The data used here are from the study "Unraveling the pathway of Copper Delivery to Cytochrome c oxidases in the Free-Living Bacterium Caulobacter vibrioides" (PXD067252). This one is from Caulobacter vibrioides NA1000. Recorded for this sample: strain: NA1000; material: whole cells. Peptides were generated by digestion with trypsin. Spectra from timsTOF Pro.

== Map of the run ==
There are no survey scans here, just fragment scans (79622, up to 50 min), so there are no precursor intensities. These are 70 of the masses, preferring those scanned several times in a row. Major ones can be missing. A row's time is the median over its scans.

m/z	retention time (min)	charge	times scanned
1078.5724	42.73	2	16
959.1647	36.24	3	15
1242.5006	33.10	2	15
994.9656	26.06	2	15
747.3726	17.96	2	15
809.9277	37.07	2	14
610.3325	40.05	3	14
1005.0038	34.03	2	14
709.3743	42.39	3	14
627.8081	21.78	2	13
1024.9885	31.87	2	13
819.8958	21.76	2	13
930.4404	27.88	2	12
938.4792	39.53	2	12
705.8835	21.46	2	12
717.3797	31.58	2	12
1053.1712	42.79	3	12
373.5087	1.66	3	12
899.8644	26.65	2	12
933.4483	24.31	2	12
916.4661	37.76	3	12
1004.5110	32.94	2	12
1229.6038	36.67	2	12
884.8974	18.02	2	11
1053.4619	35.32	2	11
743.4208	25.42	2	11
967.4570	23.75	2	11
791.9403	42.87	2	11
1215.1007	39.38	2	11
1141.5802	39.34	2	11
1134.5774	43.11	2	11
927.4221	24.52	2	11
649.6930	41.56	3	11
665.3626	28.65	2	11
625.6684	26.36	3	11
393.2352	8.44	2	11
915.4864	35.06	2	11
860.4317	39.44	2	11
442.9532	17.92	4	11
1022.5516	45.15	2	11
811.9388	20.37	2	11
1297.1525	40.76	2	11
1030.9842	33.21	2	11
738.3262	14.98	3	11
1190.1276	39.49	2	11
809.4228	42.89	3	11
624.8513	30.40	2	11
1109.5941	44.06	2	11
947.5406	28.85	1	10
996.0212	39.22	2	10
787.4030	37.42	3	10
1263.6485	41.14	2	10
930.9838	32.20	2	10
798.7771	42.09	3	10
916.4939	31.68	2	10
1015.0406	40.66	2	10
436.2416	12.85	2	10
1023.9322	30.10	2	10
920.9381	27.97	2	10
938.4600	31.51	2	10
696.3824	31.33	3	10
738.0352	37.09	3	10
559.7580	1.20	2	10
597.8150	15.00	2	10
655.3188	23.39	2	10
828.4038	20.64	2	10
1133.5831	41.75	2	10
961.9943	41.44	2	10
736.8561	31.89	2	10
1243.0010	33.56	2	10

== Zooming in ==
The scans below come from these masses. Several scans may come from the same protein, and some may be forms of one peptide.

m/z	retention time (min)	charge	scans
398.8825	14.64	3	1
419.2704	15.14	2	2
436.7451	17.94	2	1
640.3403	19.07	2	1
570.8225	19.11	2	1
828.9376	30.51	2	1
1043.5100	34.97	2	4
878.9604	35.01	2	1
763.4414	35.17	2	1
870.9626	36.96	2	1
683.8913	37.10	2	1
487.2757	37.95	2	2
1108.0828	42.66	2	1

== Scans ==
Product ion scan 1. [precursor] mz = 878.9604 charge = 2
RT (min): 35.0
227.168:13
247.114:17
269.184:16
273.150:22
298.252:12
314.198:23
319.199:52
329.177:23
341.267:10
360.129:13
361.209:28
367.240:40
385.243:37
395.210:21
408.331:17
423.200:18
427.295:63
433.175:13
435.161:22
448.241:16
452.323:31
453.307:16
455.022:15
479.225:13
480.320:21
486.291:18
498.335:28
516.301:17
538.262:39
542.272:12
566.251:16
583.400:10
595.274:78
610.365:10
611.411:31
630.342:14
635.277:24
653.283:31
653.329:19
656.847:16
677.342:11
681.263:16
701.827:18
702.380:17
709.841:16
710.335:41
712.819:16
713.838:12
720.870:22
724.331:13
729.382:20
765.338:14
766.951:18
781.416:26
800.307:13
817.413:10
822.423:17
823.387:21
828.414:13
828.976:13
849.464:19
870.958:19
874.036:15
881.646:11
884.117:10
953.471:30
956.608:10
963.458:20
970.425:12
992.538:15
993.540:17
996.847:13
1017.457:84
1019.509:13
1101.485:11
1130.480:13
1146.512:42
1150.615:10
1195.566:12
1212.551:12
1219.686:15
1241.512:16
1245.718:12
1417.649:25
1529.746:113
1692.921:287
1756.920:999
Peak identities: 319.199 is y3 +TAK, 448.241 is y4 +E, 595.274 is y5 +M[Oxidation], 1017.457 is y9, 1146.512 is y10 +E, 1417.649 is y13 +SAI, 822.423 is y15++ +II, 427.295 is b4, 498.335 is b5 +A, 611.411 is b6 +I, 992.538 is b9 +EHD, 953.471 is y9-CH4SO, 480.320 is b5-H2O, 1756.920 is prec, 993.540 is b9 iso1
Shortlist:
1. IIISAIEHDAVM[Oxidation]ETAK (confidence 0.99)
Protein: Cysteine desulfurase (CCNA_01941, A0A0H3CAQ6)

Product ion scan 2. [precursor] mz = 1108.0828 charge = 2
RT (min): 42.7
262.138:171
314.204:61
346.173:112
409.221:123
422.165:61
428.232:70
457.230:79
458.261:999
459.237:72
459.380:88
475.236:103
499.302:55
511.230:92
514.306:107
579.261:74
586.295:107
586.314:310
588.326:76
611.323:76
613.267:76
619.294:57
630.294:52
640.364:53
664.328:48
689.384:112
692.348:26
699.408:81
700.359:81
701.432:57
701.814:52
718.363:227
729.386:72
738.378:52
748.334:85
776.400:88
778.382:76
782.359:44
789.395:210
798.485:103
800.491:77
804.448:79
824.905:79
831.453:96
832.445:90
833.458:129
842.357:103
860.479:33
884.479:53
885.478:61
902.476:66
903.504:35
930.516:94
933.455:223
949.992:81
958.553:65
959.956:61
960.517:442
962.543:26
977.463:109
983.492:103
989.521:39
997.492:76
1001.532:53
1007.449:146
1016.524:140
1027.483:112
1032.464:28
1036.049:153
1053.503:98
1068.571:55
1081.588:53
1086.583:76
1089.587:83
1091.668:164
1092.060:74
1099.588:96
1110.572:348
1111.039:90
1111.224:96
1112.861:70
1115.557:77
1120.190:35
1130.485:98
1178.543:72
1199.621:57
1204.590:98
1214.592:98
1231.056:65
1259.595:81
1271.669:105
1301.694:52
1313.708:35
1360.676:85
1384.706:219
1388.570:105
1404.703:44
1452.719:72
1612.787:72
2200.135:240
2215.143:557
Peak identities: 262.138 is y2 +DK, 458.261 is y4 +PV, 586.314 is y5 +Q, 699.408 is y6 +I, 798.485 is y7 +V, 1199.621 is y11, 1384.706 is y13 +AN, 314.204 is b3 +TLV, 718.363 is b6 +C[Carbamidomethyl]LM, 831.453 is b7 +L, 902.476 is b8 +A, 1016.524 is b9 +N, 1259.595 is b11 +NE, 1360.676 is b12 +T, 1068.571 is y10-NH3, 700.359 is b6-H2O, 884.479 is b8-H2O, 1612.787 is b15-NH3, 2215.143 is prec
Shortlist:
1. TLVC[Carbamidomethyl]LMLANNETGVIQPVDK (confidence 0.99)
Protein: Cysteine desulfurase (CCNA_01941, A0A0H3CAQ6)

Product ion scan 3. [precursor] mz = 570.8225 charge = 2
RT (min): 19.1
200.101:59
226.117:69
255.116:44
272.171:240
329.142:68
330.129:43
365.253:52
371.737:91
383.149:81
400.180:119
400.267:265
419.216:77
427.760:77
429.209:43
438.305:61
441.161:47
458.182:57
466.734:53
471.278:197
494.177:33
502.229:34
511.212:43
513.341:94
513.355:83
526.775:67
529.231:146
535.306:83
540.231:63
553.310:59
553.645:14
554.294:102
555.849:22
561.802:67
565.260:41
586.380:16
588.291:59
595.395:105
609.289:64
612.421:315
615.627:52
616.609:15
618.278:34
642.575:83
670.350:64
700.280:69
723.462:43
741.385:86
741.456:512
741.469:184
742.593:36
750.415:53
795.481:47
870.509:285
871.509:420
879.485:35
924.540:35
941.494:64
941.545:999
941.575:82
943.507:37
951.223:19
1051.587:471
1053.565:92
Peak identities: 272.171 is y2 +PR, 400.267 is y3 +K, 513.355 is y4 +L, 612.421 is y5 +V, 741.456 is y6 +E, 870.509 is y7 +E, 941.545 is y8 +A, 471.278 is y8++, 535.306 is y9++ +Q, 200.101 is b2 +AQ, 400.180 is b4 +AE, 529.231 is b5 +E, 741.385 is b7 +VL, 595.395 is y5-NH3, 723.462 is y6-H2O, 1051.587 is y9-H2O, 383.149 is b4-NH3, 511.212 is b5-H2O, 330.129 is int AEE
Shortlist:
1. AQAEEVLKPR (confidence 0.99)
Protein: GGDEF/EAL phosphodiesterase PdeA (pdeA, A0A0H3CDG5)

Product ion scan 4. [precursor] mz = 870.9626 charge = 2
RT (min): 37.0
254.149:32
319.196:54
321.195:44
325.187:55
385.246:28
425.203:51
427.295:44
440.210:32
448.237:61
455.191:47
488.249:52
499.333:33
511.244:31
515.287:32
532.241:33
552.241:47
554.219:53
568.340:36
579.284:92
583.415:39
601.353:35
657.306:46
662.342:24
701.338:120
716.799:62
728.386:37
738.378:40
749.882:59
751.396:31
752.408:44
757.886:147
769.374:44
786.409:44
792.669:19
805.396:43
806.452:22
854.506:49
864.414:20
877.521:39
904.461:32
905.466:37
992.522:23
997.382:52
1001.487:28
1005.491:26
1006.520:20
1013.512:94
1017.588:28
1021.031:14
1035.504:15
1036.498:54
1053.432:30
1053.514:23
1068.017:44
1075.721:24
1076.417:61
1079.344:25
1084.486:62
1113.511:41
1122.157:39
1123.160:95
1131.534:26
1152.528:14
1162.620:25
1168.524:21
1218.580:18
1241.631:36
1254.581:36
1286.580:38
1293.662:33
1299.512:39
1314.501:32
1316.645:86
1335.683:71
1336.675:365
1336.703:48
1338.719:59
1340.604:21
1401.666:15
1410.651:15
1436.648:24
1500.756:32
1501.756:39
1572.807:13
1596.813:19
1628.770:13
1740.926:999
Compared with scan 1, the neutral mass is about 16.00 Da lighter. The peaks in common include scan 1's b4, b9, y3 and y4. Shifted by that mass: that scan's y5 to 579.284, y13 to 1401.666.
Peak identities: 319.196 is y3 +TAK, 448.237 is y4 +E, 579.284 is y5 +M, 864.414 is y8 +DAV, 1001.487 is y9 +H, 1401.666 is y13, 701.338 is y13++, 757.886 is y14++ +I, 427.295 is b4, 877.521 is b8, 992.522 is b9 +D, 1293.662 is b12 +AVM, 1740.926 is prec
Shortlist:
1. IIISAIEHDAVMETAK (confidence 0.90)
Protein: Cysteine desulfurase (CCNA_01941, A0A0H3CAQ6)

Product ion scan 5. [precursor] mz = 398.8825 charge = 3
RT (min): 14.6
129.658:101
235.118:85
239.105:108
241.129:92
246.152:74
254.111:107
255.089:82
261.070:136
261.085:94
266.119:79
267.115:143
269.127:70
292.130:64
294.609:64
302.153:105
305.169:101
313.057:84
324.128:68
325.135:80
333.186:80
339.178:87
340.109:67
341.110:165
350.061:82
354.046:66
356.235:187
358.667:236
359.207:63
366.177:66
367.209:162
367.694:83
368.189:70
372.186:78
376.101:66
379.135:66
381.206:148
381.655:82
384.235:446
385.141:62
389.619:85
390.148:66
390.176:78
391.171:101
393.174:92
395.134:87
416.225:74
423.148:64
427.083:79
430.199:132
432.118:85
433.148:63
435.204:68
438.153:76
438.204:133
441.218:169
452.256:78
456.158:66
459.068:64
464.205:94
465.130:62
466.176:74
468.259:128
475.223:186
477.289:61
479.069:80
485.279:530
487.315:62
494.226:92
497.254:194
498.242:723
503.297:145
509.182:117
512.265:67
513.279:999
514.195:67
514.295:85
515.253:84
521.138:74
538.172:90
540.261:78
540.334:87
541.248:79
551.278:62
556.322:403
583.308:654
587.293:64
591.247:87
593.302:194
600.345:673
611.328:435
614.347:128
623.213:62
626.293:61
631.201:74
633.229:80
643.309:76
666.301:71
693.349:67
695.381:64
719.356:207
Peak identities: 441.218 is y3 +HER, 498.242 is y4 +G, 611.328 is y5 +L, 384.235 is b3 +RLN, 513.279 is b4 +E, 367.209 is b3-NH3, 485.279 is a4, 324.128 is int GHE
Shortlist:
1. RLNEALGHER (confidence 0.99)
Protein: GGDEF/EAL phosphodiesterase PdeA (pdeA, A0A0H3CDG5)

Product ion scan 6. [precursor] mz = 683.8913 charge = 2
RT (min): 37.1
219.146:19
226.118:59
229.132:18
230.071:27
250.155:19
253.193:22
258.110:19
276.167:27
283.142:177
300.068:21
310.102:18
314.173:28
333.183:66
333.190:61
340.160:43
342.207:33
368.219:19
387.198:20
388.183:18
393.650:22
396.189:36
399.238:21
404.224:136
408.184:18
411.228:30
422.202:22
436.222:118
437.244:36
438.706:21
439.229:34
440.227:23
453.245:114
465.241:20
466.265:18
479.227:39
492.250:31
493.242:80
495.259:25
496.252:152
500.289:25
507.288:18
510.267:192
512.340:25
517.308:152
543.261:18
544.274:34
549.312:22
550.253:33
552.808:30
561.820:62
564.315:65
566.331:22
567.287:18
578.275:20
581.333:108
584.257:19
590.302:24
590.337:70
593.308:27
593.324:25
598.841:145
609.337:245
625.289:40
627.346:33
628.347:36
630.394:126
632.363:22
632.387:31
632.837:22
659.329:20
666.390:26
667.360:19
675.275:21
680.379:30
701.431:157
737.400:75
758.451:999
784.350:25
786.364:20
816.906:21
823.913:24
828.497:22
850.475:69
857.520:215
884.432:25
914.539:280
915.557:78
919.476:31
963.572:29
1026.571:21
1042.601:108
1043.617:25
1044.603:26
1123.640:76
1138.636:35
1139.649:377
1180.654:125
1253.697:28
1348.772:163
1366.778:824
Peak identities: 276.167 is y2 +TR, 333.190 is y3 +G, 404.224 is y4 +A, 517.308 is y5 +I, 630.394 is y6 +L, 701.431 is y7 +A, 758.451 is y8 +G, 857.520 is y9 +V, 914.539 is y10 +G, 1042.601 is y11 +Q, 1139.649 is y12 +P, 598.841 is y13++ +G, 1253.697 is y14 +G, 627.346 is y14++, 453.245 is b5, 510.267 is b6 +G, 609.337 is b7 +V, 737.400 is b9 +GA, 850.475 is b10 +L, 963.572 is b11 +I, 387.198 is y4-NH3, 500.289 is y5-NH3, 561.820 is y12-NH3++, 436.222 is b5-NH3, 492.250 is b6-H2O, 493.242 is b6-NH3, 1366.778 is prec, 226.118 is int PQ, 283.142 is int GPQ, 340.160 is int GGPQ, 439.229 is int PQGVG
Shortlist:
1. LGGPQGVGALIAGTR (confidence 0.99)
Protein: Cysteine desulfurase (CCNA_01941, A0A0H3CAQ6)

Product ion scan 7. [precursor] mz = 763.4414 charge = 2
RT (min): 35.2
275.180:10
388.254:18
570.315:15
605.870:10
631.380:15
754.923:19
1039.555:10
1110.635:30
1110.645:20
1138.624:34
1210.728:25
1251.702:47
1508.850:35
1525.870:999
Peak identities: 388.254 is y3 +IQK, 631.380 is y6 +SGV, 1210.728 is y11, 605.870 is y11++, 1039.555 is b10, 1138.624 is b11 +V, 1251.702 is b12 +I, 1110.635 is a11, 754.923 is prec-NH3++, 1525.870 is prec
Shortlist:
1. VSEVRPQVSGVIQK (confidence 0.90)
Protein: Periplasmic multidrug efflux lipoprotein (CCNA_00851, A0A0H3C5Q7)

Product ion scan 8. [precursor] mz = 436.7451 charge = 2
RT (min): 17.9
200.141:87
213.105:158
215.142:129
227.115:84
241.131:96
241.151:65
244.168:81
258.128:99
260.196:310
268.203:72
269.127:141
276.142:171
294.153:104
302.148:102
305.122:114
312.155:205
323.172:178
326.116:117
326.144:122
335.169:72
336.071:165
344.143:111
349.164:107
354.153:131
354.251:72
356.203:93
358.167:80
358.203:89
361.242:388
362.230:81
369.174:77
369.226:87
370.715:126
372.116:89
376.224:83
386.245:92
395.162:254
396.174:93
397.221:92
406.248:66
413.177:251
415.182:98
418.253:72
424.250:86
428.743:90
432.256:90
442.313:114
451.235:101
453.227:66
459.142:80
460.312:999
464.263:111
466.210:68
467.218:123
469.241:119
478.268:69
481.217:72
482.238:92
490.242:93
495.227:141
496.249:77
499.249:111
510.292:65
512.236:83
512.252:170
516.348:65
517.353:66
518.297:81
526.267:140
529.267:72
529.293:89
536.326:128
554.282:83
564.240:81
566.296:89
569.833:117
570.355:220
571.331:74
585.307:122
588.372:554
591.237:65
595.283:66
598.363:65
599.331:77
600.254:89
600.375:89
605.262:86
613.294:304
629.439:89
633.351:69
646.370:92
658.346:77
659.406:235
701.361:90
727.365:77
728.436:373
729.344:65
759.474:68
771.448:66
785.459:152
Peak identities: 260.196 is y2 +LK, 361.242 is y3 +T, 460.312 is y4 +V, 588.372 is y5 +Q, 659.406 is y6 +A, 728.436 is y7 +S[Dehydrated], 785.459 is y8 +G, 413.177 is b5, 512.252 is b6 +V, 613.294 is b7 +T, 570.355 is y5-H2O, 356.203 is y7-NH3++, 395.162 is b5-H2O, 495.227 is b6-NH3, 595.283 is b7-H2O, 326.144 is int GS[Dehydrated]AQ
Shortlist:
1. SGS[Dehydrated]AQVTLK (confidence 0.85)
2. S[Dehydrated]GSAQVTLK (confidence 0.05)
These differ only in where the modification sits.
Protein: Periplasmic multidrug efflux lipoprotein (CCNA_00851, A0A0H3C5Q7)

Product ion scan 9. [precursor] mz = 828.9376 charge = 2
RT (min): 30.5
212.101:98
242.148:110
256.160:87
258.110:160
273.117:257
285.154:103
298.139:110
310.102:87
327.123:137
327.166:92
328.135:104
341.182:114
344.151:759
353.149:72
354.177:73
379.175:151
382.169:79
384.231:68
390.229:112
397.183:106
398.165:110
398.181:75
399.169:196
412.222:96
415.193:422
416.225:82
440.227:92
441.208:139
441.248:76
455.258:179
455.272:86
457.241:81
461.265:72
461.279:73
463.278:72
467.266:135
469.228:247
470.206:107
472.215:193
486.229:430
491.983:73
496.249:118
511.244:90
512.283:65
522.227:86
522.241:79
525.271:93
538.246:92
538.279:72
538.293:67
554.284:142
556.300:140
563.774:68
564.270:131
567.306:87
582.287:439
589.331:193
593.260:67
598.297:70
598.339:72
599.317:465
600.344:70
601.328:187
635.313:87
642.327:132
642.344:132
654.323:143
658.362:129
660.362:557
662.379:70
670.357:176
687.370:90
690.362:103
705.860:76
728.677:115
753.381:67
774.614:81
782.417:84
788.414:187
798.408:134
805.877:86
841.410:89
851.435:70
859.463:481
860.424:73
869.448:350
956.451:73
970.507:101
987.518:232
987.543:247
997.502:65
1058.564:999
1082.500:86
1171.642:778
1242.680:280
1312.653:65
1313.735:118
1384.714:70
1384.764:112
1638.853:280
Peak identities: 390.229 is y4, 461.265 is y5 +A, 589.331 is y6 +Q, 660.362 is y7 +A, 788.414 is y8 +Q, 859.463 is y9 +A, 987.518 is y10 +Q, 1058.564 is y11 +A, 1171.642 is y12 +L, 1242.680 is y13 +A, 1313.735 is y14 +A, 1384.764 is y15 +A, 273.117 is b3 +NSA, 344.151 is b4 +A, 415.193 is b5 +A, 486.229 is b6 +A, 599.317 is b7 +L, 670.357 is b8 +A, 798.408 is b9 +Q, 869.448 is b10 +A, 997.502 is b11 +Q, 970.507 is y10-NH3, 397.183 is b5-H2O, 398.165 is b5-NH3, 582.287 is b7-NH3, 851.435 is b10-H2O, 285.154 is int AAAA
Shortlist:
1. NSAAAALAQAQAQATAAK (confidence 0.99)
Protein: Periplasmic multidrug efflux lipoprotein (CCNA_00851, A0A0H3C5Q7)

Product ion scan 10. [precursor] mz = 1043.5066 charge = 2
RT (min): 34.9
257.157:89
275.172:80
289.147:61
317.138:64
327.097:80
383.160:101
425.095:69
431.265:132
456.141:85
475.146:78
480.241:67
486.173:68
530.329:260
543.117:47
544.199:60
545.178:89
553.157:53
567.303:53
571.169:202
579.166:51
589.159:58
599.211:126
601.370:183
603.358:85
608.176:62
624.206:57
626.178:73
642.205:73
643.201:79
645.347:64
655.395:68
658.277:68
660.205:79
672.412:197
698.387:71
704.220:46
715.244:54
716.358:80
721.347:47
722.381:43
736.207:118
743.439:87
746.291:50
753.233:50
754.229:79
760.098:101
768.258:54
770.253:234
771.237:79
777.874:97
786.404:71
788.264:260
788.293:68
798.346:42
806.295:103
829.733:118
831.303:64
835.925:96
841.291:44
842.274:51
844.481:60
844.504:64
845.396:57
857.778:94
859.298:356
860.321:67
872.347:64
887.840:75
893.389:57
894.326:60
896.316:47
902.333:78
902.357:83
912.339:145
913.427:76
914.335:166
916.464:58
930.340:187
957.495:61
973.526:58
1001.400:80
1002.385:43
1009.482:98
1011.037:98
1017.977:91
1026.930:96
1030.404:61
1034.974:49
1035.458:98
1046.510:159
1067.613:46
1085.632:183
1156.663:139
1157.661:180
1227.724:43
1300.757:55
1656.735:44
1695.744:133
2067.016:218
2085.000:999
Peak identities: 275.172 is y2 +QK, 431.265 is y4 +GV, 530.329 is y5 +V, 601.370 is y6 +A, 672.412 is y7 +A, 743.439 is y8 +A, 844.481 is y9 +T, 1085.632 is y11 +LQ, 1156.663 is y12 +A, 1227.724 is y13 +A, 660.205 is b6, 788.264 is b7 +Q, 859.298 is b8 +A, 930.340 is b9 +A, 1001.400 is b10 +A, 1067.613 is y11-H2O, 456.141 is b4-H2O, 571.169 is b5-H2O, 642.205 is b6-H2O, 770.253 is b7-H2O, 771.237 is b7-NH3, 841.291 is b8-H2O, 842.274 is b8-NH3, 912.339 is b9-H2O, 1695.744 is b18-NH3, 1034.974 is prec-NH3++, 1157.661 is y12 iso1
Shortlist:
1. Q[Deamidated]DNDDAQAAALQTAAAVGVQK (confidence 0.65)
2. QDN[Deamidated]DDAQAAALQTAAAVGVQK (confidence 0.20)
3. QDNDDAQ[Deamidated]AAALQTAAAVGVQK (confidence 0.10)
These differ only in where the modification sits.
Protein: Periplasmic multidrug efflux lipoprotein (CCNA_00851, A0A0H3C5Q7)

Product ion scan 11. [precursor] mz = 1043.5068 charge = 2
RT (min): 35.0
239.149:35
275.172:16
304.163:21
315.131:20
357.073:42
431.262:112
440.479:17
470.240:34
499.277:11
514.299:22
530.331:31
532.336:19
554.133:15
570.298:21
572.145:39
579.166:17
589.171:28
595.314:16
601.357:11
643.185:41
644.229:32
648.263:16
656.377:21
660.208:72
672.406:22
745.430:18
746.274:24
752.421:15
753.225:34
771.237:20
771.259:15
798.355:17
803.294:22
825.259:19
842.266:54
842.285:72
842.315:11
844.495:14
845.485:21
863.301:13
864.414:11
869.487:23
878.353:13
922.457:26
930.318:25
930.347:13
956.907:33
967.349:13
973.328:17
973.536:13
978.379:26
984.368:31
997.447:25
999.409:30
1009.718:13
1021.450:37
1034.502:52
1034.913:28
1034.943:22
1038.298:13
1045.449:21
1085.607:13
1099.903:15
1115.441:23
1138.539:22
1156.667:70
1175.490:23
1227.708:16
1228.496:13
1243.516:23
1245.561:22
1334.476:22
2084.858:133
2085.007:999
Peak identities: 275.172 is y2 +QK, 431.262 is y4 +GV, 530.331 is y5 +V, 672.406 is y7 +AA, 844.495 is y9 +TA, 1156.667 is y12 +ALQ, 1227.708 is y13 +A, 589.171 is b5, 660.208 is b6 +A, 930.347 is b9 +QAA, 572.145 is b5-NH3, 643.185 is b6-NH3, 771.237 is b7-NH3, 842.285 is b8-NH3, 984.368 is b10-NH3, 1034.502 is prec-H2O++, 315.131 is int DAQ
Shortlist:
1. QDN[Deamidated]DDAQAAALQTAAAVGVQK (confidence 0.95)
Protein: Periplasmic multidrug efflux lipoprotein (CCNA_00851, A0A0H3C5Q7)

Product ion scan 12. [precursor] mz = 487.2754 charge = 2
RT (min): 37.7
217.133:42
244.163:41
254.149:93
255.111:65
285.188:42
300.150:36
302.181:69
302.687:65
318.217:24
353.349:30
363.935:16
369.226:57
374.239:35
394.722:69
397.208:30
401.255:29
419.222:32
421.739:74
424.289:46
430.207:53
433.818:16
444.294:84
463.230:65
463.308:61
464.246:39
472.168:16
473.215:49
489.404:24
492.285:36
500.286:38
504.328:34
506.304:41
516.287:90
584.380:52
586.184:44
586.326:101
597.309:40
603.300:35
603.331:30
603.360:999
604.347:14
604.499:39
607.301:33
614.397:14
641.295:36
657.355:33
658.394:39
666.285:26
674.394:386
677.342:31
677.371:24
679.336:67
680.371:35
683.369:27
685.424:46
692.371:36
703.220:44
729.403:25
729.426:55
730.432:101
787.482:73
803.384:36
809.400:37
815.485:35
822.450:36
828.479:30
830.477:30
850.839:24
Peak identities: 506.304 is y4, 603.360 is y5 +P, 302.181 is y5++, 674.394 is y6 +A, 787.482 is y7 +L, 300.150 is b3 +ADL, 586.326 is y5-NH3, 657.355 is y6-NH3, 597.309 is b6-H2O, 397.208 is int DLAP
Shortlist:
1. ADLAPFALR (confidence 0.95)
Protein: Cysteine desulfurase (CCNA_01941, A0A0H3CAQ6)

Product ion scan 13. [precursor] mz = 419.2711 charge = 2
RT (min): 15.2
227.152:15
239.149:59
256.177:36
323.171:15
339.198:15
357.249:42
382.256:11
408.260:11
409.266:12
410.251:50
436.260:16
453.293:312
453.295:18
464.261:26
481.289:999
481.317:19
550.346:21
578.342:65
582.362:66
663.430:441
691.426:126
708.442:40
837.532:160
Peak identities: 357.249 is y3 +PIK, 582.362 is y6 +PGA, 256.177 is b2 +VR, 410.251 is b4 +PG, 481.289 is b5 +A, 578.342 is b6 +P, 691.426 is b7 +I, 239.149 is b2-NH3, 464.261 is b5-NH3, 382.256 is a4, 453.293 is a5, 550.346 is a6, 663.430 is a7, 837.532 is prec, 323.171 is int PGAP
Shortlist:
1. VRPGAPIK (confidence 0.99)
Protein: Periplasmic multidrug efflux lipoprotein (CCNA_00851, A0A0H3C5Q7)

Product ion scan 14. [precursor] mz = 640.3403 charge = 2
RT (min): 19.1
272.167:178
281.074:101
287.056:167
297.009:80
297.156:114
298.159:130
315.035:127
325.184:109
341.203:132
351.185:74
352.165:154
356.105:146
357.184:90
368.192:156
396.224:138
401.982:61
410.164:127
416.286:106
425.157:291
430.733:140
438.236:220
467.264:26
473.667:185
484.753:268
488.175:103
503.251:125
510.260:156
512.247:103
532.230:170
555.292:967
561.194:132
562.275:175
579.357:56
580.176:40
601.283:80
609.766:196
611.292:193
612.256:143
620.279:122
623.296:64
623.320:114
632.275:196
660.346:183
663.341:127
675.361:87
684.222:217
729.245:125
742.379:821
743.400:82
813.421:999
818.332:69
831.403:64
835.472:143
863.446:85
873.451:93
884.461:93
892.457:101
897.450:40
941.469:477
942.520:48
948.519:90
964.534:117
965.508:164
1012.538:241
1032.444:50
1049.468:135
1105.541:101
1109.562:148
Peak identities: 503.251 is y4, 742.379 is y7 +PAA, 813.421 is y8 +A, 884.461 is y9 +A, 941.469 is y10 +G, 1109.562 is y12 +PA, 555.292 is y12++, 396.224 is b5, 467.264 is b6 +A, 357.184 is y3-NH3, 297.156 is int PAGA, 368.192 is int PAGAA
Shortlist:
1. AVPAGAAPAAQ[Deamidated]AQR (confidence 0.50)
2. AVPAGAAPAAQAQ[Deamidated]R (confidence 0.30)
3. anything else (confidence 0.20)
These differ only in where the modification sits.
Protein: Periplasmic multidrug efflux lipoprotein (CCNA_00851, A0A0H3C5Q7)

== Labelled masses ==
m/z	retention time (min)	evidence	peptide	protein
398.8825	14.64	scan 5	RLNEALGHER	pdeA
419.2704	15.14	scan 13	VRPGAPIK	Periplasmic multidrug efflux lipoprotein (A0A0H3C5Q7)
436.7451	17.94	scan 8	SGS[Dehydrated]AQVTLK (site uncertain)	Periplasmic multidrug efflux lipoprotein (A0A0H3C5Q7)
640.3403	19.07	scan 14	AVPAGAAPAAQ[Deamidated]AQR (site uncertain)	Periplasmic multidrug efflux lipoprotein (A0A0H3C5Q7)
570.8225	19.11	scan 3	AQAEEVLKPR	pdeA
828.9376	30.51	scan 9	NSAAAALAQAQAQATAAK	Periplasmic multidrug efflux lipoprotein (A0A0H3C5Q7)
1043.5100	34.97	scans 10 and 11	QDN[Deamidated]DDAQAAALQTAAAVGVQK	Periplasmic multidrug efflux lipoprotein (A0A0H3C5Q7)
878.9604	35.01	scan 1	IIISAIEHDAVM[Oxidation]ETAK	Cysteine desulfurase (A0A0H3CAQ6)
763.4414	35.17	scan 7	VSEVRPQVSGVIQK	Periplasmic multidrug efflux lipoprotein (A0A0H3C5Q7)
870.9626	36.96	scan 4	IIISAIEHDAVMETAK	Cysteine desulfurase (A0A0H3CAQ6)
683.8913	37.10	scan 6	LGGPQGVGALIAGTR	Cysteine desulfurase (A0A0H3CAQ6)
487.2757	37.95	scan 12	ADLAPFALR	Cysteine desulfurase (A0A0H3CAQ6)
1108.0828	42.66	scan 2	TLVC[Carbamidomethyl]LMLANNETGVIQPVDK	Cysteine desulfurase (A0A0H3CAQ6)

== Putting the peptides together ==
- Scans 1, 2, 4, 6 and 12: 4 peptides of Cysteine desulfurase (CCNA_01941, A0A0H3CAQ6). These scans cover residues 93-108, 140-159, 201-215 and 337-345 of its 379 residues.
- Scans 3 and 5: 2 peptides of GGDEF/EAL phosphodiesterase PdeA (pdeA, A0A0H3CDG5). These scans cover residues 70-79 and 163-172 of its 555 residues.
- Scans 7, 8, 9, 10, 11, 13 and 14: 6 peptides of Periplasmic multidrug efflux lipoprotein (CCNA_00851, A0A0H3C5Q7). These scans cover residues 67-80, 108-125, 143-163, 240-248 and 367-388 of its 388 residues.